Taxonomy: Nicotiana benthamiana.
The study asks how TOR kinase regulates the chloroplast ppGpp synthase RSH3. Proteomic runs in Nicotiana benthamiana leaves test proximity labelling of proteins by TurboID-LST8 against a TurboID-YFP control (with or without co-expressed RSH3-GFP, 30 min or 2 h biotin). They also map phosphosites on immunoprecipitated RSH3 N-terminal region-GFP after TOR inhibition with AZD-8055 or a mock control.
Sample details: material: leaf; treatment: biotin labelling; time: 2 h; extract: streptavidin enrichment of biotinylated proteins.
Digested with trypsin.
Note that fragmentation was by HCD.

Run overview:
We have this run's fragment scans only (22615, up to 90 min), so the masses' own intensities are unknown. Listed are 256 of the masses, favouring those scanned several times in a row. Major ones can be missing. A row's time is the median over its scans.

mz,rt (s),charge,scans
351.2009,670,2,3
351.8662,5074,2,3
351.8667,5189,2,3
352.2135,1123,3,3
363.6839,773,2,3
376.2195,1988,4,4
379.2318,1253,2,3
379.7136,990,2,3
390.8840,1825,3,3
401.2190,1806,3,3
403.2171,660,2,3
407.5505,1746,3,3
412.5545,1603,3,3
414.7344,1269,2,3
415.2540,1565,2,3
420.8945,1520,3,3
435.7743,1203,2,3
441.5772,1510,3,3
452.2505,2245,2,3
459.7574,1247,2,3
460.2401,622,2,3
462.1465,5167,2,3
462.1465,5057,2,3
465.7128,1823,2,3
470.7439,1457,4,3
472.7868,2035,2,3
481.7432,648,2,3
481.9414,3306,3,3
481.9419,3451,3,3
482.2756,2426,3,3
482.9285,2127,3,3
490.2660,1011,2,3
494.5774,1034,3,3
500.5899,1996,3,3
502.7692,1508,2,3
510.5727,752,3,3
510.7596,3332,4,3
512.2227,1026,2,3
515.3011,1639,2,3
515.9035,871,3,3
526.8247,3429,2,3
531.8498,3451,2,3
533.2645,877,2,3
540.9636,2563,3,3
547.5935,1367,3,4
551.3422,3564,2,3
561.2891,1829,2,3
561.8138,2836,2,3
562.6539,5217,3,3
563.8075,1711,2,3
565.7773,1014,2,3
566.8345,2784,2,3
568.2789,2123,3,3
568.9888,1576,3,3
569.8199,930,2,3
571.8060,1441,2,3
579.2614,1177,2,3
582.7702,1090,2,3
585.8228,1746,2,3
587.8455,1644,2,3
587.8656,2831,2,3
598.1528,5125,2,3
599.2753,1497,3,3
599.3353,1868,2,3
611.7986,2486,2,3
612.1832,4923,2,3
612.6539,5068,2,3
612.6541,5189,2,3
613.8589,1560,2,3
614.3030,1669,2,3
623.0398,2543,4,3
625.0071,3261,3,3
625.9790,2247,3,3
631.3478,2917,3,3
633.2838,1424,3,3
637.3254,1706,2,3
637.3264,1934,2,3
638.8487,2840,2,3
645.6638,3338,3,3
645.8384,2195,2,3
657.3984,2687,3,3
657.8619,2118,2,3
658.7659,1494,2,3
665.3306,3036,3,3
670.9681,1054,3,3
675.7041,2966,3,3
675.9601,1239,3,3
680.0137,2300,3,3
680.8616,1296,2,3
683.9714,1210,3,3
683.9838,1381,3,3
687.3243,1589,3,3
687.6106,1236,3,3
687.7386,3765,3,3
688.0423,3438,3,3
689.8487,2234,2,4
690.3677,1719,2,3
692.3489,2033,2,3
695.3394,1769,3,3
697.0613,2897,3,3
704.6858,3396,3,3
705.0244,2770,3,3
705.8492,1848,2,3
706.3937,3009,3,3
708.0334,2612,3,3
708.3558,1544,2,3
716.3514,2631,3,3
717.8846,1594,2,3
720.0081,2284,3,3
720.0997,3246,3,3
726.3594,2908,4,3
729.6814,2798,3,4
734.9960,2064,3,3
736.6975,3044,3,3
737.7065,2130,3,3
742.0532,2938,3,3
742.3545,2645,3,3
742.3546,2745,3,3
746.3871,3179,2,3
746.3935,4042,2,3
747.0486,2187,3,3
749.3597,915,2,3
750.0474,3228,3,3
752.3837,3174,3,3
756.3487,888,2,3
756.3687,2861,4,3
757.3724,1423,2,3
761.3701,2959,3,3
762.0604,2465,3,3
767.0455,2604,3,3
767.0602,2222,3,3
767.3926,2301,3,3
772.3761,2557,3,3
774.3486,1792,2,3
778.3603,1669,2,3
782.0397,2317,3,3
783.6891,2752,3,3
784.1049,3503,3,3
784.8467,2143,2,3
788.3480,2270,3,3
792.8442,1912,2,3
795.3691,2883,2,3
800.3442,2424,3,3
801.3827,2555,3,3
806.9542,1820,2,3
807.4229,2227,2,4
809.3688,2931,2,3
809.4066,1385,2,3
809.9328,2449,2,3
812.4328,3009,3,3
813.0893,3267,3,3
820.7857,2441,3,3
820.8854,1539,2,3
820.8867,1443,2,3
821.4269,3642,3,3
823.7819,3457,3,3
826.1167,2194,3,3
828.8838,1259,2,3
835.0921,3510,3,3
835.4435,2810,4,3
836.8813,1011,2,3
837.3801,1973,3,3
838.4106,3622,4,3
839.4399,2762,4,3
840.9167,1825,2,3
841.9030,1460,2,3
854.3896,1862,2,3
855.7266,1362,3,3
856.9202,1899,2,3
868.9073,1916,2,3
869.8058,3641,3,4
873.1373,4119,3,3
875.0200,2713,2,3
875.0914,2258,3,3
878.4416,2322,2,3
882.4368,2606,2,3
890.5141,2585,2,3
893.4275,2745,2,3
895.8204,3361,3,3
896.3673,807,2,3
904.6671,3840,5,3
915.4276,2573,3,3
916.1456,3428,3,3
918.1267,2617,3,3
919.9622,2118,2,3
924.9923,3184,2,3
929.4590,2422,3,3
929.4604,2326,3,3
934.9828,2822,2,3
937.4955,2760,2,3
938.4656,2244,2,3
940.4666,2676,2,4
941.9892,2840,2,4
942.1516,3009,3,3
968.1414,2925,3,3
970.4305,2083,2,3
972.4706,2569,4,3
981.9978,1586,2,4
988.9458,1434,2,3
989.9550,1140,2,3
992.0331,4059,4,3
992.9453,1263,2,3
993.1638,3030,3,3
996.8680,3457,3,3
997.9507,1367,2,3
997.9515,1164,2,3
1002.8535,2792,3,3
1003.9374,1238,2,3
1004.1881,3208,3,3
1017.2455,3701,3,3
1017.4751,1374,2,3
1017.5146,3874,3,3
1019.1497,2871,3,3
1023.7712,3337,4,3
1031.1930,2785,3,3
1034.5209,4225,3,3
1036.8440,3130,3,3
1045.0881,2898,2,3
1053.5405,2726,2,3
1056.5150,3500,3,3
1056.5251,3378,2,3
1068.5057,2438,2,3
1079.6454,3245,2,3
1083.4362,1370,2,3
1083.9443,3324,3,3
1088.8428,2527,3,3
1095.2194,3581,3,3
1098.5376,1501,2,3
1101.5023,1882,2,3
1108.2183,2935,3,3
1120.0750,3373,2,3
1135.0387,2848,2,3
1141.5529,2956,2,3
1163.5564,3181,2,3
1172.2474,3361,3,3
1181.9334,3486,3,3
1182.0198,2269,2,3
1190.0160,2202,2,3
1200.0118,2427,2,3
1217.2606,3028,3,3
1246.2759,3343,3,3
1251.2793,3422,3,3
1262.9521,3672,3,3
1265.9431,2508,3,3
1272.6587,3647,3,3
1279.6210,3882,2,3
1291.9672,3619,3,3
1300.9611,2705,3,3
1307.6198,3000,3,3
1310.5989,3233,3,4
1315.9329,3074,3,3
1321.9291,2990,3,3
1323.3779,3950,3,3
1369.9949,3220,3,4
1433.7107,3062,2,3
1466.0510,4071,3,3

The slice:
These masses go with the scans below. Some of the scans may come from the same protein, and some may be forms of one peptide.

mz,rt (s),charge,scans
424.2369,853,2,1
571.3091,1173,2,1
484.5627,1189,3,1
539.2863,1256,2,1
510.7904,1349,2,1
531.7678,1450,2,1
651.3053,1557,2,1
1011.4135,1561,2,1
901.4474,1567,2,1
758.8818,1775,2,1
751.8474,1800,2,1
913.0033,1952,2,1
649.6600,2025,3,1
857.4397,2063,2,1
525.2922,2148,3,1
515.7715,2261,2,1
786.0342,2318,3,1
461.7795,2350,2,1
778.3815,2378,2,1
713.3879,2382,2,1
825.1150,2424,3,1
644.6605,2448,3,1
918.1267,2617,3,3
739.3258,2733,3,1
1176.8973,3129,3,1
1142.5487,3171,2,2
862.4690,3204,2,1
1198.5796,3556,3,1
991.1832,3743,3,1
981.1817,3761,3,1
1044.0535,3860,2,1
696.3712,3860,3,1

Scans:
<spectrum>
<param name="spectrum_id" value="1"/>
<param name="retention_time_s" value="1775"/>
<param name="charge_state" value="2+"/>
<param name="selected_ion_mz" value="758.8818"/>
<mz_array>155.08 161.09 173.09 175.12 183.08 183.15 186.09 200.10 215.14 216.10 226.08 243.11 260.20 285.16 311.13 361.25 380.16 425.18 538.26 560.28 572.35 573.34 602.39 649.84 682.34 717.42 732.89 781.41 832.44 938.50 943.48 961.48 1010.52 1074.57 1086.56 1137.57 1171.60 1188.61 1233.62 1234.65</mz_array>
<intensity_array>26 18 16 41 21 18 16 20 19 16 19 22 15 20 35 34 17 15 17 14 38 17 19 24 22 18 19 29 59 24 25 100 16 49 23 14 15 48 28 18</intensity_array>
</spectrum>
Fragment matches: 260.20 y2 +LK, 361.25 y3 +T, 602.39 y5 +LQ, 717.42 y6 +D, 832.44 y7 +D, 961.48 y8 +E, 1074.57 y9 +L, 1188.61 y10 +N, 943.48 y8-H2O, 1171.60 y10-NH3, 649.84 y11-H2O++, 183.08 b2-H2O, 311.13 b3-H2O, 425.18 b4-H2O, 538.26 b5-H2O, 173.09 a2, 200.10 internal AQ, 215.14 internal TL, 243.11 internal QN
Putative IDs: {"EAQNLEDDLQTLK": "possible", "EAQNIEDDLQTLK": "possible"}
Source protein: ALG-2 interacting protein X-like (LOC104236280, A0A1U7XC76, Nicotiana sylvestris)

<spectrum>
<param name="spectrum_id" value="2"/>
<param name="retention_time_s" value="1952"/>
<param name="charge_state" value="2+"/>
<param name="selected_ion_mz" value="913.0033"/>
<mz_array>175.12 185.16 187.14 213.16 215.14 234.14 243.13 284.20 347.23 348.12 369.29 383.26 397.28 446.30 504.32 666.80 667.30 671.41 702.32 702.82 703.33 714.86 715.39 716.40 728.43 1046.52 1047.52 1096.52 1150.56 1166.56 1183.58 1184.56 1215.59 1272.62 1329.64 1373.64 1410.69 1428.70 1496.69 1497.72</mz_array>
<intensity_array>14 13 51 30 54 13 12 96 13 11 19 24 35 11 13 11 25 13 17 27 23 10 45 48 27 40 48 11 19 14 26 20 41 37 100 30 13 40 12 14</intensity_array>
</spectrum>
Fragment matches: 234.14 y2 +SK, 446.30 y4 +IV, 671.41 y7 +PGA, 728.43 y8 +G, 1215.59 y12, 1272.62 y13 +G, 1329.64 y14 +G, 1428.70 y15 +V, 714.86 y15++, 213.16 b2 +IV, 284.20 b3 +A, 397.28 b4 +L, 1410.69 y15-H2O, 185.16 a2, 369.29 a4, 383.26 internal VALV
Putative IDs: {"IVALVGGPC[Carbamidomethyl]TEGPGAIVSK": "probable"}
Source protein: Protein transport protein SEC23 (LOC104245199, A0A1U7YII8, Nicotiana sylvestris)

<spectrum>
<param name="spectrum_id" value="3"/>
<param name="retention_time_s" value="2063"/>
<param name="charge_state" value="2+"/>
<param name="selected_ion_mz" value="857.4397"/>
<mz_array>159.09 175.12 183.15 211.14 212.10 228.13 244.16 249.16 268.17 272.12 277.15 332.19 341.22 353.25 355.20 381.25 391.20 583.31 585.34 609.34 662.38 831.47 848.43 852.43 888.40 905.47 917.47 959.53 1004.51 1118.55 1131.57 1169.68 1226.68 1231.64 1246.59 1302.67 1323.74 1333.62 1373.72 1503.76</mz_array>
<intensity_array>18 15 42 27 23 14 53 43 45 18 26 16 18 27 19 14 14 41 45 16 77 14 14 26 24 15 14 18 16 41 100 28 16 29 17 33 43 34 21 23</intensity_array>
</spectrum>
Fragment matches: 244.16 y2 +PK, 905.47 y9, 1131.57 y11 +PE, 1246.59 y12 +D, 1333.62 y13 +S, 211.14 b2 +PL, 268.17 b3 +G, 381.25 b4 +L, 583.31 b6 +SD, 355.20 y3-H2O, 183.15 a2, 353.25 a4
Putative IDs: {"PLGLSDPEGTGGFIEPK": "confident"}
Source protein: Chlorophyll a-b binding protein, chloroplastic (LOC104232431, A0A1U7WVM3, Nicotiana sylvestris)

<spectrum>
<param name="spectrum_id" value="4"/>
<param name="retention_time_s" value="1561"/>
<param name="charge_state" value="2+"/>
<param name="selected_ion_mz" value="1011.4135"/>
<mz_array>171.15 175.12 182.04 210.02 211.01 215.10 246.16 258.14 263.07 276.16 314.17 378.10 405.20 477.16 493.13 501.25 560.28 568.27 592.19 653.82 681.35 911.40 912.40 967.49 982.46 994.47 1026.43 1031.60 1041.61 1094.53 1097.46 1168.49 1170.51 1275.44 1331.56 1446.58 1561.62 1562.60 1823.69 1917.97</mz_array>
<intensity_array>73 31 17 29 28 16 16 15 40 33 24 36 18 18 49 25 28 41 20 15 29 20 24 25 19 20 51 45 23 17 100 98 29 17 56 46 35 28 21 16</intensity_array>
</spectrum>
Fragment matches: 276.16 y2 +EK, 405.20 y3 +E, 568.27 y4 +Y, 681.35 y5 +L, 911.40 y7 +DD, 1026.43 y8 +D, 1097.46 y9 +A, 1168.49 y10 +A, 1331.56 y11 +Y, 1446.58 y12 +D, 1561.62 y13 +D, 1823.69 y15 +DM[Oxidation], 314.17 b3 +VVD, 258.14 y2-H2O, 171.15 a2, 215.10 internal VD, 263.07 internal DM[Oxidation], 378.10 internal DM[Oxidation]D, 477.16 internal VDM[Oxidation]D, 493.13 internal DM[Oxidation]DD
Putative IDs: {"VVDM[Oxidation]DDYAADDDLYEEK": "confident"}
Source protein: NADPH--cytochrome P450 reductase (LOC104234621, A0A1U7X310, Nicotiana sylvestris)

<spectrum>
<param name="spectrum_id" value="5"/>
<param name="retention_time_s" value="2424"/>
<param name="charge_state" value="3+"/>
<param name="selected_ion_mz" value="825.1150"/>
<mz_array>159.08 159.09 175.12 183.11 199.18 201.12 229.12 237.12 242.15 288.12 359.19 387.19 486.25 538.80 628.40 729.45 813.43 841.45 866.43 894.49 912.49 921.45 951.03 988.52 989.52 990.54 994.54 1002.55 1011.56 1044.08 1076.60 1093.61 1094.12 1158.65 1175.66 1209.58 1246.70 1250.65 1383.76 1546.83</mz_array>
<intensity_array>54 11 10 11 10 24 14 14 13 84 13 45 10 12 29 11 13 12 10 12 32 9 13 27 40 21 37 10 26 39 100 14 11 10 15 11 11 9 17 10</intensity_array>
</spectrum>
Fragment matches: 628.40 y6, 729.45 y7 +T, 1076.60 y10 +PSY, 538.80 y10++, 1175.66 y11 +V, 1246.70 y12 +A, 1383.76 y13 +H, 1546.83 y14 +Y, 894.49 y16++ +LQ, 951.03 y17++ +L, 994.54 y18++ +S, 1044.08 y19++ +V, 1093.61 y20++ +V, 159.08 b2 +SA, 288.12 b3 +E, 387.19 b4 +V, 486.25 b5 +V, 201.12 y4-NH3++, 1158.65 y11-NH3, 359.19 a4, 229.12 internal EV, 242.15 internal LQ
Putative IDs: {"SAEVVSLLQYHAVPSYTPIGTLK": "confident"}
Source protein: Fasciclin-like arabinogalactan protein 8 (LOC104233396, A0A1U7X2N1, Nicotiana sylvestris)

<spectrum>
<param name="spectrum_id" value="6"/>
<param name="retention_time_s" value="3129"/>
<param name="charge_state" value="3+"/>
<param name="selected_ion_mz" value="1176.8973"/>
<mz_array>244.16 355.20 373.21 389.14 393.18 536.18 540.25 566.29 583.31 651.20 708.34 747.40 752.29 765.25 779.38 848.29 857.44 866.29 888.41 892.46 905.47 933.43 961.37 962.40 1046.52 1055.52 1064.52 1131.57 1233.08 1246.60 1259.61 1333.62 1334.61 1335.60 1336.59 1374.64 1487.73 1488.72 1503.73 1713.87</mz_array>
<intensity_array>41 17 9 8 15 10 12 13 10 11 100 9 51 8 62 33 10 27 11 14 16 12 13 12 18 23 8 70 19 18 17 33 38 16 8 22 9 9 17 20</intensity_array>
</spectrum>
Compared with scan 3, the neutral mass is about 1814.81 Da heavier. The peaks in common include that scan's y2, y9, y11 and y12.
Fragment matches: 244.16 y2 +PK, 373.21 y3 +E, 747.40 y7, 905.47 y9 +GT, 1131.57 y11 +PE, 566.29 y11++, 1246.60 y12 +D, 1503.73 y15 +GLS, 1713.87 y17 +PL, 857.44 y17++, 1233.08 y24++, 1064.52 b10, 1333.62 b13 +PGD, 355.20 y3-H2O, 933.43 b9-H2O, 1046.52 b10-H2O, 583.31 internal PLGLSD
Putative IDs: {"QSLSYLDGSLPGDYGFDPLGLSDPEGTGGFIEPK": "probable"}
Source protein: Chlorophyll a-b binding protein, chloroplastic (LOC104232431, A0A1U7WVM3, Nicotiana sylvestris)

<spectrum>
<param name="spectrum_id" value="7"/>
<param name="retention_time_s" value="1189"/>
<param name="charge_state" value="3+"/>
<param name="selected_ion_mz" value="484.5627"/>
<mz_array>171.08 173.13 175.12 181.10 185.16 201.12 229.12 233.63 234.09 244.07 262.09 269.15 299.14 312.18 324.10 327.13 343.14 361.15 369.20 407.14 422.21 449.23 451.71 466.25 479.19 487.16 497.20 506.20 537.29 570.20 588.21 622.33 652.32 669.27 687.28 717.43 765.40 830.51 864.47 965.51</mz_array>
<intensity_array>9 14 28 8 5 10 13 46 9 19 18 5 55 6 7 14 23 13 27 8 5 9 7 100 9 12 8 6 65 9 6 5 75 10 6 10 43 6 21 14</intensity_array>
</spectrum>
Fragment matches: 175.12 y1 +R, 312.18 y2 +H, 369.20 y3 +G, 466.25 y4 +P, 233.63 y4++, 537.29 y5 +A, 269.15 y5++, 652.32 y6 +D, 765.40 y7 +I, 864.47 y8 +V, 965.51 y9 +T, 327.13 b2 +YY, 487.16 b3 +C[Carbamidomethyl], 588.21 b4 +T, 687.28 b5 +V, 449.23 y4-NH3, 570.20 b4-H2O, 669.27 b5-H2O, 299.14 a2, 173.13 internal TV-CO, 201.12 internal TV, 229.12 internal ID, 234.09 internal C[Carbamidomethyl]T-CO, 244.07 internal C[Carbamidomethyl]T-H2O, 262.09 internal C[Carbamidomethyl]T, 324.10 internal YC[Carbamidomethyl], 343.14 internal C[Carbamidomethyl]TV-H2O, 361.15 internal C[Carbamidomethyl]TV
Putative IDs: {"YYC[Carbamidomethyl]TVIDAPGHR": "confident"}
Source protein: Elongation factor 1-alpha (P43643, Nicotiana tabacum)

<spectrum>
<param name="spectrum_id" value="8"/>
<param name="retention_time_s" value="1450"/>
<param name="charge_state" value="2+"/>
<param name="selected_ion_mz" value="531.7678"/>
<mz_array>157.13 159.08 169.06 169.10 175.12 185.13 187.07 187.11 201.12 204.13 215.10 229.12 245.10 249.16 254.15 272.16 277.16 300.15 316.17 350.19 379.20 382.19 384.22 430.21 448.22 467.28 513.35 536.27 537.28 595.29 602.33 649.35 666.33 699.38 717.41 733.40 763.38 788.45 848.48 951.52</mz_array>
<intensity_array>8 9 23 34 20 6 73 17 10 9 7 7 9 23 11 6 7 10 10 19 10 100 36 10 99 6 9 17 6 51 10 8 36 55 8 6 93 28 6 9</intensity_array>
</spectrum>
Fragment matches: 204.13 y2 +GK, 448.22 y4 +PM[Oxidation], 595.29 y5 +F, 666.33 y6 +A, 763.38 y7 +P, 382.19 y7++, 187.07 b2 +EG, 300.15 b3 +L, 187.11 y2-NH3, 384.22 y4-CH4SO, 430.21 y4-H2O, 602.33 y6-CH4SO, 699.38 y7-CH4SO, 350.19 y7-CH4SO++, 169.06 b2-H2O, 379.20 b4-H2O, 159.08 a2, 272.16 a3, 169.10 internal PA, 245.10 internal PM[Oxidation], 316.17 internal PAF
Putative IDs: {"EGLPAFPM[Oxidation]GK": "confident"}
Source protein: Ketol-acid reductoisomerase (LOC104242379, A0A1U7XXS5, Nicotiana sylvestris)

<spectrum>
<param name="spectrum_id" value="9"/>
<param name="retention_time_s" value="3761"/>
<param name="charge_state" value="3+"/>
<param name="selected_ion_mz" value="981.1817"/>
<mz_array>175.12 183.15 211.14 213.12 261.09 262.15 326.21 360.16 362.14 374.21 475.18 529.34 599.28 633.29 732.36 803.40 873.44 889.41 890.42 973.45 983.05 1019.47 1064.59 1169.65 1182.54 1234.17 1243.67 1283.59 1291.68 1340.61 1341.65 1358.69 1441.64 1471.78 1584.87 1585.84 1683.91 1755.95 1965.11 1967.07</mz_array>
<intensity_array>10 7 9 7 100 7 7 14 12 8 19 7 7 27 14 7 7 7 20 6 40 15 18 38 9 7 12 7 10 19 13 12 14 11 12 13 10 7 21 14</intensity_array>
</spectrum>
Fragment matches: 175.12 y1 +R, 529.34 y4 +IQL, 873.44 y7 +NDD, 1243.67 y10 +ELK, 1358.69 y11 +D, 1471.78 y12 +I, 1584.87 y13 +L, 1683.91 y14 +V, 1965.11 y17 +PIA, 983.05 y17++, 1064.59 y18++ +Y, 1169.65 y20++ +PL, 1234.17 y21++ +E, 1291.68 y22++ +D, 261.09 b2 +[Acetyl]-AM[Oxidation], 360.16 b3 +V, 475.18 b4 +D, 1341.65 y11-NH3, 183.15 internal PL-CO, 211.14 internal PL, 362.14 internal M[Oxidation]VD, 374.21 internal PLY
Putative IDs: {"[Acetyl]-AM[Oxidation]VDEPLYPIAVLIDELKNDDIQLR": "confident"}
Source protein: Serine/threonine-protein phosphatase 2A 65 kDa regulatory subunit A beta isoform (LOC104217882, A0A1U7VVT0, Nicotiana sylvestris)

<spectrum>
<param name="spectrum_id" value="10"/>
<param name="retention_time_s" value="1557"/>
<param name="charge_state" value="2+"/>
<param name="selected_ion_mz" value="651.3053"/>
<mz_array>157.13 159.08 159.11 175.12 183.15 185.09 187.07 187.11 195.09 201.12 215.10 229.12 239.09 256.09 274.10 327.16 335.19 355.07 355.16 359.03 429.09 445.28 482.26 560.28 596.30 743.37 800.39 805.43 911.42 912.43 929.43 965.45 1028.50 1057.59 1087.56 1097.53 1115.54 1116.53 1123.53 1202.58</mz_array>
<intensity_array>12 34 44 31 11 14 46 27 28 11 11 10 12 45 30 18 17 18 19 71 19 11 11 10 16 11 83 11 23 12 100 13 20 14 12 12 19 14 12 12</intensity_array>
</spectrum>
Fragment matches: 335.19 y3 +STK, 482.26 y4 +F, 596.30 y5 +N, 743.37 y6 +F, 800.39 y7 +G, 929.43 y8 +E, 1028.50 y9 +V, 1115.54 y10 +S, 187.07 b2 +GE, 274.10 b3 +S, 911.42 y8-H2O, 1097.53 y10-H2O, 256.09 b3-H2O, 355.16 b4-H2O, 159.08 a2, 159.11 internal SV-CO, 187.11 internal SV, 201.12 internal VE-CO, 229.12 internal VE
Putative IDs: {"GESVEGFNFSTK": "confident"}
Source protein: Glucose-6-phosphate isomerase (LOC104225311, A0A1U7W9S1, Nicotiana sylvestris)

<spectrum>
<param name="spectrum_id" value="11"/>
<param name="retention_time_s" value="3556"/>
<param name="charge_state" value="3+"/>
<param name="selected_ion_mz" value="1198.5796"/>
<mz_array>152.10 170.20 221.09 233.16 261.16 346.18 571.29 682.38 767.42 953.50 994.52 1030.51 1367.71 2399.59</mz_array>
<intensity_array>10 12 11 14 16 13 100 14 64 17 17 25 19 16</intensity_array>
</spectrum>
Fragment matches: 346.18 y3 +GNR, 571.29 y5 +PQ, 767.42 y7 +PV, 953.50 y8 +W, 261.16 b2 +FL, 233.16 a2
Putative IDs: {"FLLPASEC[Carbamidomethyl]EYTLNSLLDELSTDQWPVPQGNR picked at isotope +1": "possible", "FLLPASEC[Carbamidomethyl]EYTLN[Deamidated]SLLDELSTDQWPVPQGNR": "unlikely"}
Source protein: Protein transport protein SEC23 (LOC104245199, A0A1U7YII8, Nicotiana sylvestris), if the peptide is right

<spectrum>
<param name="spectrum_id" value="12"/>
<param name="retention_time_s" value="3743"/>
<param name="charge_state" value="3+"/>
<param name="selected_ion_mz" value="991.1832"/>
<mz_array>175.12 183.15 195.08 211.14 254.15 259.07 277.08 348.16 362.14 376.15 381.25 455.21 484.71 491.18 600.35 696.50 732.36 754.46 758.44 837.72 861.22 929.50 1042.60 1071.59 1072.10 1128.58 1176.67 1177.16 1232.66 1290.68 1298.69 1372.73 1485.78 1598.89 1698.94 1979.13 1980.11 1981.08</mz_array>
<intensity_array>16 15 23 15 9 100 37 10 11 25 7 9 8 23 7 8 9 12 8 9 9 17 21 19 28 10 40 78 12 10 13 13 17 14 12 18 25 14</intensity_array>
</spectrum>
Fragment matches: 175.12 y1 +R, 1372.73 y11, 1485.78 y12 +I, 1598.89 y13 +L, 1979.13 y17, 1071.59 y18++ +Y, 1176.67 y20++ +PL, 1298.69 y22++ +DE, 277.08 b2 +[Acetyl]-SM[Oxidation], 376.15 b3 +V, 491.18 b4 +D, 1232.66 y21-NH3++, 259.07 b2-H2O, 348.16 a3, 183.15 internal PL-CO, 211.14 internal PL, 362.14 internal M[Oxidation]VD, 381.25 internal PIAV, 455.21 internal DEPL, 1177.16 y20++ iso1
Putative IDs: {"[Acetyl]-SM[Oxidation]VDEPLYPIAVLIDELKNEDIQLR": "probable"}
Source protein: a variant or close relative of Serine/threonine-protein phosphatase 2A 65 kDa regulatory subunit A beta isoform (LOC104217882, A0A1U7VVT0, Nicotiana sylvestris)

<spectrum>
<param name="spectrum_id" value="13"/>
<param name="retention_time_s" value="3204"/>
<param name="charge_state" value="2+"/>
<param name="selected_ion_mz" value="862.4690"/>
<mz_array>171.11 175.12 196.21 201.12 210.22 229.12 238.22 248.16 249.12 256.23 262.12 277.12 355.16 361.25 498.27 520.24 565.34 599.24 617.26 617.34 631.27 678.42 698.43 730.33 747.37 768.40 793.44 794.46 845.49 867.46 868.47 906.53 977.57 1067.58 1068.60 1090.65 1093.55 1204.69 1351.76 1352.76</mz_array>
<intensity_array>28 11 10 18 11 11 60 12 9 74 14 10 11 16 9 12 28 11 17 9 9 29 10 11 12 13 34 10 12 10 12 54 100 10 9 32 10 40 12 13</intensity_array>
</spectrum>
Fragment matches: 248.16 y2 +TK, 361.25 y3 +L, 565.34 y5 +GF, 678.42 y6 +L, 793.44 y7 +D, 906.53 y8 +L, 977.57 y9 +A, 1090.65 y10 +L, 1204.69 y11 +N, 1351.76 y12 +F, 171.11 b2 +GL, 520.24 b5 +SDF, 747.37 b7 +NL, 768.40 y14-H2O++, 355.16 b4-H2O, 617.26 b6-NH3, 730.33 b7-NH3, 201.12 internal LS, 229.12 internal LD, 262.12 internal FN, 1352.76 y12 iso1
Putative IDs: {"GLSDFNLALDLGFLTK": "confident"}
Source protein: magnesium-protoporphyrin IX monomethyl ester (oxidative) cyclase (LOC104227011, A0A1U7WJK0, Nicotiana sylvestris)

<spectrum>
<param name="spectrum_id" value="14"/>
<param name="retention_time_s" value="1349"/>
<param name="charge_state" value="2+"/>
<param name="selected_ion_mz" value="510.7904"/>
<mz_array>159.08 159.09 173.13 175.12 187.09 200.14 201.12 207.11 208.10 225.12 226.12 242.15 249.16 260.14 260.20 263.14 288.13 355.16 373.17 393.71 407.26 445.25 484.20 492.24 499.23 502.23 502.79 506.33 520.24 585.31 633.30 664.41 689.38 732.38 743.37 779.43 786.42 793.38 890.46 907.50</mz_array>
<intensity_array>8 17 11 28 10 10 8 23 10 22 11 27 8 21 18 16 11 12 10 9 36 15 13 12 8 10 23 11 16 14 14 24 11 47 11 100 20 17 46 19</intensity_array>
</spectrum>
Fragment matches: 260.20 y2 +IK, 407.26 y3 +F, 506.33 y4 +V, 664.41 y6 +GT, 779.43 y7 +D, 907.50 y8 +Q, 242.15 b2 +LQ, 890.46 y8-NH3, 445.25 y8-H2O++, 225.12 b2-NH3, 743.37 b7-H2O, 159.08 internal GT, 173.13 internal TV-CO, 201.12 internal TV, 373.17 internal DGTV
Putative IDs: {"LQDGTVFIK": "likely", "LQDGTVFLK": "unlikely"}
Source protein: peptidylprolyl isomerase (LOC104248557, A0A1U7YWK1, Nicotiana sylvestris)

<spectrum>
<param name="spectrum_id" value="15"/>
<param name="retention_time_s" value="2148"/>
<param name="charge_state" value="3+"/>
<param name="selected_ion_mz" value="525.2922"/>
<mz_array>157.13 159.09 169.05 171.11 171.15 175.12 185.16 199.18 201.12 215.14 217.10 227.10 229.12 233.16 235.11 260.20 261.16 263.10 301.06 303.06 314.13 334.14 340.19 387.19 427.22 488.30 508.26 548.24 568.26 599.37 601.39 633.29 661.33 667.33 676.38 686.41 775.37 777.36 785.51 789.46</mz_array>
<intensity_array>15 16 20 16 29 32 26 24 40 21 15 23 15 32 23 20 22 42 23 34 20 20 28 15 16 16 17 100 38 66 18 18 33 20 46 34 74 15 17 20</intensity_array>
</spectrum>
Fragment matches: 260.20 y2 +LK, 599.37 y5 +PEL, 686.41 y6 +S, 548.24 b4, 661.33 b5 +L, 775.37 b6 +N, 314.13 internal SPE, 340.19 internal PEL, 427.22 internal LSPE
Putative IDs: {"RFEDLNLSPELLK": "confident"}
Source protein: RNA helicase (LOC104247340, A0A1U7YS18, Nicotiana sylvestris)

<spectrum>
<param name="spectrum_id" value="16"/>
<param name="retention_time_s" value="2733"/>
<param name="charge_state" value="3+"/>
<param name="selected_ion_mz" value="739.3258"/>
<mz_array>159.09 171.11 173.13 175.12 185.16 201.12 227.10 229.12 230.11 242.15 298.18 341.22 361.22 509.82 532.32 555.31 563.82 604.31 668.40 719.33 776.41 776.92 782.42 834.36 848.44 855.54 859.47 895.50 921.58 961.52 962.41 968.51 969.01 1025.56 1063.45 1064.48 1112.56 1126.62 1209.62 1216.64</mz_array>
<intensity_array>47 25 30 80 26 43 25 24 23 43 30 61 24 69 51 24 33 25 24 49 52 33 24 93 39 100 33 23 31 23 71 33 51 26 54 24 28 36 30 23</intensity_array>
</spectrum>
Fragment matches: 175.12 y1 +R, 361.22 y3 +SV, 604.31 y5 +QD, 719.33 y6 +D, 834.36 y7 +D, 962.41 y8 +Q, 230.11 y4-NH3++
Putative IDs: {"SDIM[Oxidation]SIFDDLTQDDQDSVR": "probable"}
Source protein: Serine/threonine-protein phosphatase 2A 65 kDa regulatory subunit A beta isoform (LOC104217882, A0A1U7VVT0, Nicotiana sylvestris)

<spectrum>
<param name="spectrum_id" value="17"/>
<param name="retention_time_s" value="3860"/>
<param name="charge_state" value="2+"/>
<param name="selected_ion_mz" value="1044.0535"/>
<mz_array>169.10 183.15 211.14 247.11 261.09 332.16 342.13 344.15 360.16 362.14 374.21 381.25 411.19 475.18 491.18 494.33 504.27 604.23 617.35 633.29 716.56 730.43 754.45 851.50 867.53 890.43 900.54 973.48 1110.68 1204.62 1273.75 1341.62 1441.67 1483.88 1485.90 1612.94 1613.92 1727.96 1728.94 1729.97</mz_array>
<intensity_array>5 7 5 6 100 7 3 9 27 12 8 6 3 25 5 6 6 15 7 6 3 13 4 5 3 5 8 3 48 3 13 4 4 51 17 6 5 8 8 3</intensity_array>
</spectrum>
Fragment matches: 504.27 y4, 617.35 y5 +I, 730.43 y6 +L, 900.54 y8 +AV, 1110.68 y10 +PI, 1273.75 y11 +Y, 1483.88 y13 +PL, 1727.96 y15 +DE, 261.09 b2 +[Delta:H(2)C(2)]-SM[Oxidation], 360.16 b3 +V, 475.18 b4 +D, 604.23 b5 +E, 411.19 b4-CH4SO, 332.16 a3, 183.15 internal PL-CO, 211.14 internal PL, 247.11 internal M[Oxidation]V, 342.13 internal DEP, 344.15 internal VDE, 362.14 internal M[Oxidation]VD, 374.21 internal PLY, 381.25 internal PIAV, 491.18 internal M[Oxidation]VDE, 494.33 internal PIAVL
Putative IDs: {"[Delta:H(2)C(2)]-SM[Oxidation]VDEPLYPIAVLIDELK": "probable"}
Source protein: a variant or close relative of Serine/threonine-protein phosphatase 2A 65 kDa regulatory subunit A beta isoform (LOC104217882, A0A1U7VVT0, Nicotiana sylvestris)

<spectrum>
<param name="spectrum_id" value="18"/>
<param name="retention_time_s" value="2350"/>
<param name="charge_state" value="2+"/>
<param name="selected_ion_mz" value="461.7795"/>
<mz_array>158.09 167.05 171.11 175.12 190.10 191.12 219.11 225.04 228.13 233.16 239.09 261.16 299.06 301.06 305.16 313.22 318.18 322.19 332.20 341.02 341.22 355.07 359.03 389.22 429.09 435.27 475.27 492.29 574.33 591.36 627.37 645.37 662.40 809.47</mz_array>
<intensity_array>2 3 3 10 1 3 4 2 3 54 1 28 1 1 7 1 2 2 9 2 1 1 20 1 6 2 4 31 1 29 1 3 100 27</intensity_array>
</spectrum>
Fragment matches: 175.12 y1 +R, 322.19 y2 +F, 435.27 y3 +L, 492.29 y4 +G, 591.36 y5 +V, 662.40 y6 +A, 809.47 y7 +F, 261.16 b2 +LF, 332.20 b3 +A, 158.09 y1-NH3, 305.16 y2-NH3, 475.27 y4-NH3, 574.33 y5-NH3, 645.37 y6-NH3, 233.16 a2, 171.11 internal AV, 191.12 internal FA-CO, 219.11 internal FA, 228.13 internal AVG, 318.18 internal FAV, 341.22 internal AVGL
Putative IDs: {"LFAVGLFR": "confident"}
Source protein: Protein THYLAKOID FORMATION1, chloroplastic (LOC104224757, A0A1U7WJD5, Nicotiana sylvestris)

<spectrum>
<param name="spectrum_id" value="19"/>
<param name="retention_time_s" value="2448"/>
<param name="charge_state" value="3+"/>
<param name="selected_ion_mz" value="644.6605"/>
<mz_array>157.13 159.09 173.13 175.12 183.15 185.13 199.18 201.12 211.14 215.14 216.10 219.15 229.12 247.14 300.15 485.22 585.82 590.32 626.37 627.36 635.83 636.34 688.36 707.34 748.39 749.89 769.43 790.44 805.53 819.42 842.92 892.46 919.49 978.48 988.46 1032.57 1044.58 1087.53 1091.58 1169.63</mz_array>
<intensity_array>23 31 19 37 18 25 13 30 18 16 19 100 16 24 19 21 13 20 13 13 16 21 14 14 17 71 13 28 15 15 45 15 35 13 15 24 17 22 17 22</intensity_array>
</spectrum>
Fragment matches: 175.12 y1 +R, 590.32 y6, 790.44 y8 +SI, 919.49 y9 +E, 1032.57 y10 +L, 1169.63 y11 +H, 635.83 y12++ +T, 749.89 y14++ +PM, 842.92 y16++ +GE, 892.46 y17++ +V, 247.14 b2 +FV, 219.15 a2, 157.13 internal IA-CO, 173.13 internal SI-CO, 185.13 internal IA, 201.12 internal SI, 636.34 y12++ iso1
Putative IDs: {"FVGEPMTHLESIASSAVR picked at isotope +1": "confident"}
Source protein: Pyruvate kinase (LOC104216056, A0A1U7VR12, Nicotiana sylvestris)

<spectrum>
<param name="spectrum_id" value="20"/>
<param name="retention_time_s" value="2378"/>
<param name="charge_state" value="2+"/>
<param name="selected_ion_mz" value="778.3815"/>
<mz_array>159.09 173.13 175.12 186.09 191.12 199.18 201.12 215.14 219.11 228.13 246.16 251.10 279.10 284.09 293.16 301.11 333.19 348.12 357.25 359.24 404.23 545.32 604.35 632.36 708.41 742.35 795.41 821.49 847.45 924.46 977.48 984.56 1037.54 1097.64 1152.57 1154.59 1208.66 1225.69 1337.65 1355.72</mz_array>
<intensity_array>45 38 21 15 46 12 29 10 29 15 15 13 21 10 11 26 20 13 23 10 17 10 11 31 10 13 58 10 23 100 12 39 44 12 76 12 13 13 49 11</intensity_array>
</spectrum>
Fragment matches: 175.12 y1 +R, 246.16 y2 +A, 359.24 y3 +L, 545.32 y4 +W, 795.41 y6 +YS, 924.46 y7 +E, 1037.54 y8 +I, 1152.57 y9 +D, 1337.65 y11 +GQ, 219.11 b2 +AF, 191.12 a2, 186.09 internal GQ, 251.10 internal YS, 301.11 internal GQD, 159.09 imm(W)
Putative IDs: {"AFGQDIEYSWLAR": "confident"}
Source protein: Uncharacterized protein LOC104217660 (LOC104217660, A0A1U7VV35, Nicotiana sylvestris)

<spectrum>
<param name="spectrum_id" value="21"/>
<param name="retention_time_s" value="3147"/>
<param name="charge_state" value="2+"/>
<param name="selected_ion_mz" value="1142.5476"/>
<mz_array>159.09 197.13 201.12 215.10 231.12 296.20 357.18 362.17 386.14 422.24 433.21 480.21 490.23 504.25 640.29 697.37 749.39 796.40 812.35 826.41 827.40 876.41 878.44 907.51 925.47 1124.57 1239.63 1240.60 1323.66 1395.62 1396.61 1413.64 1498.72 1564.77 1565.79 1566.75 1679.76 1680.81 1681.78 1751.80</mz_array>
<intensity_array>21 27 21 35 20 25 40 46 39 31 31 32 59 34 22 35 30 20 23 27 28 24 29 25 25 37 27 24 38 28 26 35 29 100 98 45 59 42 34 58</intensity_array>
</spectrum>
Fragment matches: no ion series assigned
Putative IDs: unknown

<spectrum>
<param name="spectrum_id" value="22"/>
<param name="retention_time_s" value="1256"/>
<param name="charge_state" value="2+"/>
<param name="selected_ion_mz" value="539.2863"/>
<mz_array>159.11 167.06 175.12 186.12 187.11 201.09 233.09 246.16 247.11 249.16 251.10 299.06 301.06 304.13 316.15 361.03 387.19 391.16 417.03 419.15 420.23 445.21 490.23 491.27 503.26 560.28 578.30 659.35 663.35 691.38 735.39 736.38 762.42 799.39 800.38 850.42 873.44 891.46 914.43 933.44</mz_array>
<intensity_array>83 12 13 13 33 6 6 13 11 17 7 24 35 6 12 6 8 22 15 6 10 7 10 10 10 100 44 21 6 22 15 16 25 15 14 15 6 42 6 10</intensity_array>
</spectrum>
Fragment matches: 420.23 y3 +C[Carbamidomethyl]LK, 578.30 y5 +SA, 691.38 y6 +I, 762.42 y7 +A, 891.46 y8 +E, 187.11 b2 +SV, 316.15 b3 +E, 387.19 b4 +A, 873.44 y8-H2O, 159.11 a2, 201.09 internal EA
Putative IDs: {"SVEAISAC[Carbamidomethyl]LK": "confident"}
Source protein: Pyruvate kinase (LOC104216056, A0A1U7VR12, Nicotiana sylvestris)

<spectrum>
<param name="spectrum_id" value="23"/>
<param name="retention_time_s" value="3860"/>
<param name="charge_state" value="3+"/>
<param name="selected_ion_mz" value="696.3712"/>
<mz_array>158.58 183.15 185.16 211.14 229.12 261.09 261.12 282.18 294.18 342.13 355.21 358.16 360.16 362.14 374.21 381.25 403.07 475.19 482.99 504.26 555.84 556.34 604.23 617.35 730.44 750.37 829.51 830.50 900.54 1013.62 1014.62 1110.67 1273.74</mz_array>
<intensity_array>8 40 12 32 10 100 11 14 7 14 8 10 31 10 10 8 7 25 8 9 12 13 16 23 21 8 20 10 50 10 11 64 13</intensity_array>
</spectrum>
The same neutral mass as scan 17, at another charge and at about the same time. Shared peaks include that scan's b4, b5, y4, y5, y6, y8, y10 and y11.
Fragment matches: 504.26 y4, 617.35 y5 +I, 730.44 y6 +L, 829.51 y7 +V, 900.54 y8 +A, 1013.62 y9 +I, 1110.67 y10 +P, 555.84 y10++, 1273.74 y11 +Y, 261.09 b2 +[Delta:H(2)C(2)]-SM[Oxidation], 360.16 b3 +V, 475.19 b4 +D, 604.23 b5 +E, 750.37 b7-CH4SO, 183.15 internal PL-CO, 211.14 internal PL, 229.12 internal ID, 282.18 internal PIA, 342.13 internal DEP, 358.16 internal IDE, 362.14 internal M[Oxidation]VD, 374.21 internal PLY, 381.25 internal PIAV, 556.34 y10++ iso1, 1014.62 y9 iso1
Putative IDs: {"[Delta:H(2)C(2)]-SM[Oxidation]VDEPLYPIAVLIDELK": "probable"}
Source protein: a variant or close relative of Serine/threonine-protein phosphatase 2A 65 kDa regulatory subunit A beta isoform (LOC104217882, A0A1U7VVT0, Nicotiana sylvestris)

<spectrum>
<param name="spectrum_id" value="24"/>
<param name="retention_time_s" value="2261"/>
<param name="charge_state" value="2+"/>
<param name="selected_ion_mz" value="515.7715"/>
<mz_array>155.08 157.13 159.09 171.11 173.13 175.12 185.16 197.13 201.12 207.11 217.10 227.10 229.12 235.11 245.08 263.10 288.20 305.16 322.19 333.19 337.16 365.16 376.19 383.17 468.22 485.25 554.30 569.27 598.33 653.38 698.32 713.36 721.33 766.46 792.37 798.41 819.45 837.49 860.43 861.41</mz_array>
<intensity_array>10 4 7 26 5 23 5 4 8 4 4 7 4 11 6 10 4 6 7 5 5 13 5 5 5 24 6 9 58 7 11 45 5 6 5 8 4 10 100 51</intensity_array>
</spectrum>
Fragment matches: 175.12 y1 +R, 322.19 y2 +F, 485.25 y3 +Y, 598.33 y4 +L, 713.36 y5 +D, 860.43 y6 +F, 171.11 b2 +AV, 305.16 y2-NH3, 468.22 y3-NH3, 201.12 internal DL-CO, 229.12 internal DL, 235.11 internal FD-CO, 263.10 internal FD, 376.19 internal FDL
Putative IDs: {"AVFDLYFR": "confident"}
Source protein: Nicotinate phosphoribosyltransferase (LOC107796652, A0A1S4AE29, Nicotiana tabacum)

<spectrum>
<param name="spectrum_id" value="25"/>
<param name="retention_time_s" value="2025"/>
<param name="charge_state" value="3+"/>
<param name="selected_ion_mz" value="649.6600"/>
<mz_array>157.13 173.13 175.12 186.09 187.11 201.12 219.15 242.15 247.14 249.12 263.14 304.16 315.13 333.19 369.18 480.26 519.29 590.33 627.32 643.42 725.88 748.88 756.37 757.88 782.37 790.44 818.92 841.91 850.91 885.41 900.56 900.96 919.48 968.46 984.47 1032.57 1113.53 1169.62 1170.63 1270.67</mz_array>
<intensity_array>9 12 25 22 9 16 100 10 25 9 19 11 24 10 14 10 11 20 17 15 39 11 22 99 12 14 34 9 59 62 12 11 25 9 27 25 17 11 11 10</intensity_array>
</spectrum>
Fragment matches: 175.12 y1 +R, 519.29 y5, 590.33 y6 +A, 790.44 y8 +SI, 919.48 y9 +E, 1032.57 y10 +L, 1169.62 y11 +H, 1270.67 y12 +T, 757.88 y14++ +PM[Oxidation], 850.91 y16++ +GE, 247.14 b2 +FV, 304.16 b3 +G, 627.32 y12-NH3++, 725.88 y14-CH4SO++, 748.88 y14-H2O++, 818.92 y16-CH4SO++, 841.91 y16-H2O++, 219.15 a2, 173.13 internal SI-CO, 201.12 internal SI, 1170.63 y11 iso1
Putative IDs: {"FVGEPM[Oxidation]THLESIASSAVR": "confident"}
Source protein: Pyruvate kinase (LOC104216056, A0A1U7VR12, Nicotiana sylvestris)

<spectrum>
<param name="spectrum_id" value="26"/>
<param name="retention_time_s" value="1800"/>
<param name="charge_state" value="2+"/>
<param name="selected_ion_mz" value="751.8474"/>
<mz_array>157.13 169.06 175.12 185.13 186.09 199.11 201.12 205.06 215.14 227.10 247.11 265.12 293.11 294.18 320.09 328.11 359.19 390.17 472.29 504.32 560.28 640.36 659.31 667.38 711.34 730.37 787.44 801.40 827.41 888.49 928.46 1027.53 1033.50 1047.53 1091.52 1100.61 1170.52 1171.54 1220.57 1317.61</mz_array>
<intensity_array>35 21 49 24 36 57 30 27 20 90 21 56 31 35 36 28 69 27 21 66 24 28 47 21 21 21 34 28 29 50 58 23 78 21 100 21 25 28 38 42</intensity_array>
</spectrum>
Fragment matches: 294.18 y2 +FK, 504.32 y4 +PI, 667.38 y5 +Y, 827.41 y6 +C[Carbamidomethyl], 928.46 y7 +T, 1091.52 y8 +Y, 1220.57 y9 +E, 1317.61 y10 +P, 659.31 y10++, 186.09 b2 +AN, 169.06 b2-NH3, 390.17 internal PEY
Putative IDs: {"ANPEYTC[Carbamidomethyl]YPIFK": "probable"}
Source protein: magnesium-protoporphyrin IX monomethyl ester (oxidative) cyclase (LOC104227011, A0A1U7WJK0, Nicotiana sylvestris)

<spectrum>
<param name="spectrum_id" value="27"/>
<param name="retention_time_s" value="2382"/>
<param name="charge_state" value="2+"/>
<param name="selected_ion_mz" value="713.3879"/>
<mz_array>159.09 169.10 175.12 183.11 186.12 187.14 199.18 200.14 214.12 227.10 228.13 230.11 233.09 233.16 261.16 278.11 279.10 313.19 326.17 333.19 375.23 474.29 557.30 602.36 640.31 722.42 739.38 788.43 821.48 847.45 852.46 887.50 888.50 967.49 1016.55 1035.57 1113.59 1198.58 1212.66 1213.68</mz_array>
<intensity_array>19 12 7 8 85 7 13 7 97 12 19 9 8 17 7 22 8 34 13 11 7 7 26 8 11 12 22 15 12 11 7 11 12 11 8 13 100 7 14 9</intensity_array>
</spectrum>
Fragment matches: 375.23 y3 +LDK, 474.29 y4 +V, 602.36 y5 +Q, 788.43 y6 +W, 887.50 y7 +V, 1016.55 y8 +E, 1113.59 y9 +P, 557.30 y9++, 1212.66 y10 +V, 214.12 b2 +NV, 313.19 b3 +V, 186.12 a2, 200.14 internal QV-CO, 227.10 internal PE, 228.13 internal QV, 326.17 internal VPE, 640.31 internal PEVWQ, 739.38 internal PEVWQV, 159.09 imm(W), 888.50 y7 iso1
Putative IDs: {"NVVPEVWQVLDK": "confident"}
Source protein: Glucose-6-phosphate isomerase (LOC104225311, A0A1U7W9S1, Nicotiana sylvestris)

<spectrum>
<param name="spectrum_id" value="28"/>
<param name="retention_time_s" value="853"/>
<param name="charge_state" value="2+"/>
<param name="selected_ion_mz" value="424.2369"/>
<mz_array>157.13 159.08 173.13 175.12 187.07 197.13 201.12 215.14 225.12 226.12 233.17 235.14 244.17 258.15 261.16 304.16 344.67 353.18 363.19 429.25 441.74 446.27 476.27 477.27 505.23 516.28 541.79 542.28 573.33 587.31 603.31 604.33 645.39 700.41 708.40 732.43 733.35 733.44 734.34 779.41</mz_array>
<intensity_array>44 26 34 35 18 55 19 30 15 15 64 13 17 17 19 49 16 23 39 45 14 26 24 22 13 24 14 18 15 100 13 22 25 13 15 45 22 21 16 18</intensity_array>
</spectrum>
Fragment matches: 429.25 y4, 587.31 y6 +AS, 700.41 y7 +L, 261.16 b2 +FL, 516.28 b5 +ASP, 233.17 a2
Putative IDs: {"FLASPQGK": "confident"}
Source protein: NADPH--cytochrome P450 reductase (LOC104234621, A0A1U7X310, Nicotiana sylvestris)

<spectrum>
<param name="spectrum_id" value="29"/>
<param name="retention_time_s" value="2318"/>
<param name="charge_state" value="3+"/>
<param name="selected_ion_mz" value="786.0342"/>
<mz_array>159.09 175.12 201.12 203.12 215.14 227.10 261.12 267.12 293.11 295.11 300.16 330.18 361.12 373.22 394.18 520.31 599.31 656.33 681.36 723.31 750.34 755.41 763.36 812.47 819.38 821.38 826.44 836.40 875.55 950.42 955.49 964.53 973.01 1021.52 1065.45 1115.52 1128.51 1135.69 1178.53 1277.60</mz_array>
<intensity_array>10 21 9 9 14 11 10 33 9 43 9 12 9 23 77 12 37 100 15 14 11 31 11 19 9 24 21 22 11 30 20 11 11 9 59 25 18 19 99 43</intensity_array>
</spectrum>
Fragment matches: 175.12 y1 +R, 373.22 y3 +PT, 599.31 y5 +PE, 300.16 y5++, 656.33 y6 +G, 755.41 y7 +V, 826.44 y8 +A, 955.49 y9 +E, 1115.52 y10 +C[Carbamidomethyl], 723.31 b6, 836.40 b7 +L, 1128.51 b9 +YE, 819.38 b7-NH3, 361.12 internal C[Carbamidomethyl]EA
Putative IDs: {"YM[Oxidation]VANQLYELC[Carbamidomethyl]EAVGPEPTR": "confident"}
Source protein: Serine/threonine-protein phosphatase 2A 65 kDa regulatory subunit A beta isoform (LOC104217882, A0A1U7VVT0, Nicotiana sylvestris)

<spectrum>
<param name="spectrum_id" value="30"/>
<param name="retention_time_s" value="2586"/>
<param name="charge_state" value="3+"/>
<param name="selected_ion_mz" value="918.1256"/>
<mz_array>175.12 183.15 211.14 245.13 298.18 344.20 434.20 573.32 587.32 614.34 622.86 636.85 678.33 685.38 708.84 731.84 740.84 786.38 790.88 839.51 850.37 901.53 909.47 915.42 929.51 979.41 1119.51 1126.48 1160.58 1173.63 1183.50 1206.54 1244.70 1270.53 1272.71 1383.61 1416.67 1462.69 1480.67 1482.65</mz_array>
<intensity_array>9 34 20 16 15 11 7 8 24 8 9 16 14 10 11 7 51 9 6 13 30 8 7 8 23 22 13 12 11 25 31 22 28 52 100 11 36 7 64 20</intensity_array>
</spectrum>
Fragment matches: 175.12 y1 +R, 678.33 y5, 850.37 y7 +GD, 979.41 y8 +E, 1126.48 y9 +F, 1183.50 y10 +G, 1270.53 y11 +S, 1383.61 y12 +I, 1480.67 y13 +P, 740.84 y13++, 434.20 b4, 929.51 b8, 1173.63 b10 +PF, 587.32 b10++, 1272.71 b11 +V, 636.85 b11++, 685.38 b12++ +P, 786.38 y7-CH4SO, 915.42 y8-CH4SO, 1119.51 y10-CH4SO, 1206.54 y11-CH4SO, 1416.67 y13-CH4SO, 708.84 y13-CH4SO++, 731.84 y13-H2O++, 1244.70 a11, 183.15 internal IP-CO, 211.14 internal IP, 245.13 internal PF, 298.18 internal PIS, 344.20 internal PFV
Putative IDs: {"VGYNPDK[Trimethyl]IPFVPISGFEGDNM[Oxidation]IER": "probable"}
Source protein: Elongation factor 1-alpha (P43643, Nicotiana tabacum)

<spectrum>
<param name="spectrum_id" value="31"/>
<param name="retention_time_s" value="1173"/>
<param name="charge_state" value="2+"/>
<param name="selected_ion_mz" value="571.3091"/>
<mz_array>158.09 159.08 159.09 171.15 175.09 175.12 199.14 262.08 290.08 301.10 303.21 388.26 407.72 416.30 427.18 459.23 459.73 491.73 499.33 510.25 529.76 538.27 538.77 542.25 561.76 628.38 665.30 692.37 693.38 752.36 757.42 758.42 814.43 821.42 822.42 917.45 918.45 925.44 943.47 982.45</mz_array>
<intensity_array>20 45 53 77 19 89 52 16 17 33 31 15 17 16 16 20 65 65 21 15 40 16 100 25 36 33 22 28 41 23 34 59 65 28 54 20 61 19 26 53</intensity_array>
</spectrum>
Fragment matches: 388.26 y3 +IQK, 814.43 y7, 407.72 y7++, 943.47 y8 +E, 199.14 b2 +VV, 171.15 a2
Putative IDs: {"VVEPDDVIQK": "probable"}
Source protein: Selenium-binding protein 1-like (LOC104211605, A0A1U7UXV1, Nicotiana sylvestris)

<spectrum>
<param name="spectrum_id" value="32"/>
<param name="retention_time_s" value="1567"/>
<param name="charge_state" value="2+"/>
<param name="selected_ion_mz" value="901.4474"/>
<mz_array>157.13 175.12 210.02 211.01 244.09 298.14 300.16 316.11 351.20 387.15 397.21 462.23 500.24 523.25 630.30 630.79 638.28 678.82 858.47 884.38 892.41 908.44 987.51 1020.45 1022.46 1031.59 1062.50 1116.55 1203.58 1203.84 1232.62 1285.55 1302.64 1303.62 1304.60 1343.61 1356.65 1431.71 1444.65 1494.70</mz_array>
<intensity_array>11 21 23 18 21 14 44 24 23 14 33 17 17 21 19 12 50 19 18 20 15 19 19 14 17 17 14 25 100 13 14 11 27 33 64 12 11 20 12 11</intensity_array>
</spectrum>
Fragment matches: 858.47 y7, 987.51 y8 +E, 1116.55 y9 +E, 1203.58 y10 +S, 1302.64 y11 +V, 1431.71 y12 +E, 300.16 b3 +LAD, 500.24 b5 +AE, 157.13 a2, 316.11 internal DAE, 387.15 internal EEQ
Putative IDs: {"LADAEVSEEEQNNLLK": "probable"}
Source protein: non-specific serine/threonine protein kinase (LOC104221844, A0A1U7VTR6, Nicotiana sylvestris)

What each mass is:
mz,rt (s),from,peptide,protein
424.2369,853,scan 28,FLASPQGK,NADPH--cytochrome P450 reductase (A0A1U7X310)
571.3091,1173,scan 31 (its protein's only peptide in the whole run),VVEPDDVIQK,Selenium-binding protein 1-like (A0A1U7UXV1) (rests on one peptide)
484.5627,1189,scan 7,YYC[Carbamidomethyl]TVIDAPGHR,Elongation factor 1-alpha (P43643)
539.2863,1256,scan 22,SVEAISAC[Carbamidomethyl]LK,Pyruvate kinase (A0A1U7VR12)
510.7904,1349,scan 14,LQDGTVFIK (I or L uncertain),peptidylprolyl isomerase (A0A1U7YWK1)
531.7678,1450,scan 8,EGLPAFPM[Oxidation]GK,Ketol-acid reductoisomerase (A0A1U7XXS5)
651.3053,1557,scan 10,GESVEGFNFSTK,Glucose-6-phosphate isomerase (A0A1U7W9S1)
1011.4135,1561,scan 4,VVDM[Oxidation]DDYAADDDLYEEK,NADPH--cytochrome P450 reductase (A0A1U7X310)
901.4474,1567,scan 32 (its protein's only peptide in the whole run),LADAEVSEEEQNNLLK,non-specific serine/threonine protein kinase (A0A1U7VTR6) (rests on one peptide)
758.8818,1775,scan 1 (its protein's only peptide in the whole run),EAQNLEDDLQTLK (I or L uncertain),ALG-2 interacting protein X-like (A0A1U7XC76) (rests on one peptide)
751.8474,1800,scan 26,ANPEYTC[Carbamidomethyl]YPIFK,magnesium-protoporphyrin IX monomethyl ester (oxidative) cyclase (A0A1U7WJK0)
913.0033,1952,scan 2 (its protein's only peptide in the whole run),IVALVGGPC[Carbamidomethyl]TEGPGAIVSK,Protein transport protein SEC23 (A0A1U7YII8) (rests on one peptide)
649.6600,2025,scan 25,FVGEPM[Oxidation]THLESIASSAVR,Pyruvate kinase (A0A1U7VR12)
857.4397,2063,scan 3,PLGLSDPEGTGGFIEPK,"Chlorophyll a-b binding protein, chloroplastic (A0A1U7WVM3)"
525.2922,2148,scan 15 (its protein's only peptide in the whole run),RFEDLNLSPELLK,RNA helicase (A0A1U7YS18) (rests on one peptide)
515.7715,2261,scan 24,AVFDLYFR,Nicotinate phosphoribosyltransferase (A0A1S4AE29)
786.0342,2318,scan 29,YM[Oxidation]VANQLYELC[Carbamidomethyl]EAVGPEPTR,Serine/threonine-protein phosphatase 2A 65 kDa regulatory subunit A beta isoform (A0A1U7VVT0)
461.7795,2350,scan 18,LFAVGLFR,"Protein THYLAKOID FORMATION1, chloroplastic (A0A1U7WJD5)"
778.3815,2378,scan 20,AFGQDIEYSWLAR,Uncharacterized protein LOC104217660 (A0A1U7VV35)
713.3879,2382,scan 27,NVVPEVWQVLDK,Glucose-6-phosphate isomerase (A0A1U7W9S1)
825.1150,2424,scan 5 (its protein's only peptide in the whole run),SAEVVSLLQYHAVPSYTPIGTLK,Fasciclin-like arabinogalactan protein 8 (A0A1U7X2N1) (rests on one peptide)
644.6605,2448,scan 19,FVGEPMTHLESIASSAVR picked at isotope +1,Pyruvate kinase (A0A1U7VR12)
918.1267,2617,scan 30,VGYNPDK[Trimethyl]IPFVPISGFEGDNM[Oxidation]IER,Elongation factor 1-alpha (P43643)
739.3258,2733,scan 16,SDIM[Oxidation]SIFDDLTQDDQDSVR,Serine/threonine-protein phosphatase 2A 65 kDa regulatory subunit A beta isoform (A0A1U7VVT0)
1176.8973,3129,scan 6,QSLSYLDGSLPGDYGFDPLGLSDPEGTGGFIEPK,"Chlorophyll a-b binding protein, chloroplastic (A0A1U7WVM3)"
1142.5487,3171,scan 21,unknown,-
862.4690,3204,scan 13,GLSDFNLALDLGFLTK,magnesium-protoporphyrin IX monomethyl ester (oxidative) cyclase (A0A1U7WJK0)
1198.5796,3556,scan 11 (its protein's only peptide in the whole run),FLLPASEC[Carbamidomethyl]EYTLNSLLDELSTDQWPVPQGNR picked at isotope +1 (uncertain),"Protein transport protein SEC23 (A0A1U7YII8), if the peptide is right (rests on one peptide)"
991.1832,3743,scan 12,[Acetyl]-SM[Oxidation]VDEPLYPIAVLIDELKNEDIQLR,a variant or close relative of Serine/threonine-protein phosphatase 2A 65 kDa regulatory subunit A beta isoform (A0A1U7VVT0)
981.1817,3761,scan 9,[Acetyl]-AM[Oxidation]VDEPLYPIAVLIDELKNDDIQLR,Serine/threonine-protein phosphatase 2A 65 kDa regulatory subunit A beta isoform (A0A1U7VVT0)
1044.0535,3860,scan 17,[Delta:H(2)C(2)]-SM[Oxidation]VDEPLYPIAVLIDELK,a variant or close relative of Serine/threonine-protein phosphatase 2A 65 kDa regulatory subunit A beta isoform (A0A1U7VVT0)
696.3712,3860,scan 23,[Delta:H(2)C(2)]-SM[Oxidation]VDEPLYPIAVLIDELK,a variant or close relative of Serine/threonine-protein phosphatase 2A 65 kDa regulatory subunit A beta isoform (A0A1U7VVT0)

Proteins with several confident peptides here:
- Scans 3 and 6: 2 peptides of Chlorophyll a-b binding protein, chloroplastic (LOC104232431, A0A1U7WVM3, Nicotiana sylvestris). These scans cover residues 61-94 of its 273 residues.
- Scans 4 and 28: 2 peptides of NADPH--cytochrome P450 reductase (LOC104234621, A0A1U7X310, Nicotiana sylvestris). These scans cover residues 112-128 and 415-422 of its 686 residues.
- Scans 7 and 30: 2 peptides of Elongation factor 1-alpha (P43643, Nicotiana tabacum). These scans cover residues 85-96 and 181-204 of its 447 residues.
- Scans 9, 12, 16, 17, 23 and 29: 5 peptides of Serine/threonine-protein phosphatase 2A 65 kDa regulatory subunit A beta isoform (LOC104217882, A0A1U7VVT0, Nicotiana sylvestris) or of its close relatives.
- Scans 10 and 27: 2 peptides of Glucose-6-phosphate isomerase (LOC104225311, A0A1U7W9S1, Nicotiana sylvestris). These scans cover residues 122-133 and 541-552 of its 576 residues.
- Scans 13 and 26: 2 peptides of magnesium-protoporphyrin IX monomethyl ester (oxidative) cyclase (LOC104227011, A0A1U7WJK0, Nicotiana sylvestris). These scans cover residues 180-195 and 231-242 of its 404 residues.
- Scans 19, 22 and 25: 2 peptides of Pyruvate kinase (LOC104216056, A0A1U7VR12, Nicotiana sylvestris). These scans cover residues 42-51 and 386-403 of its 527 residues.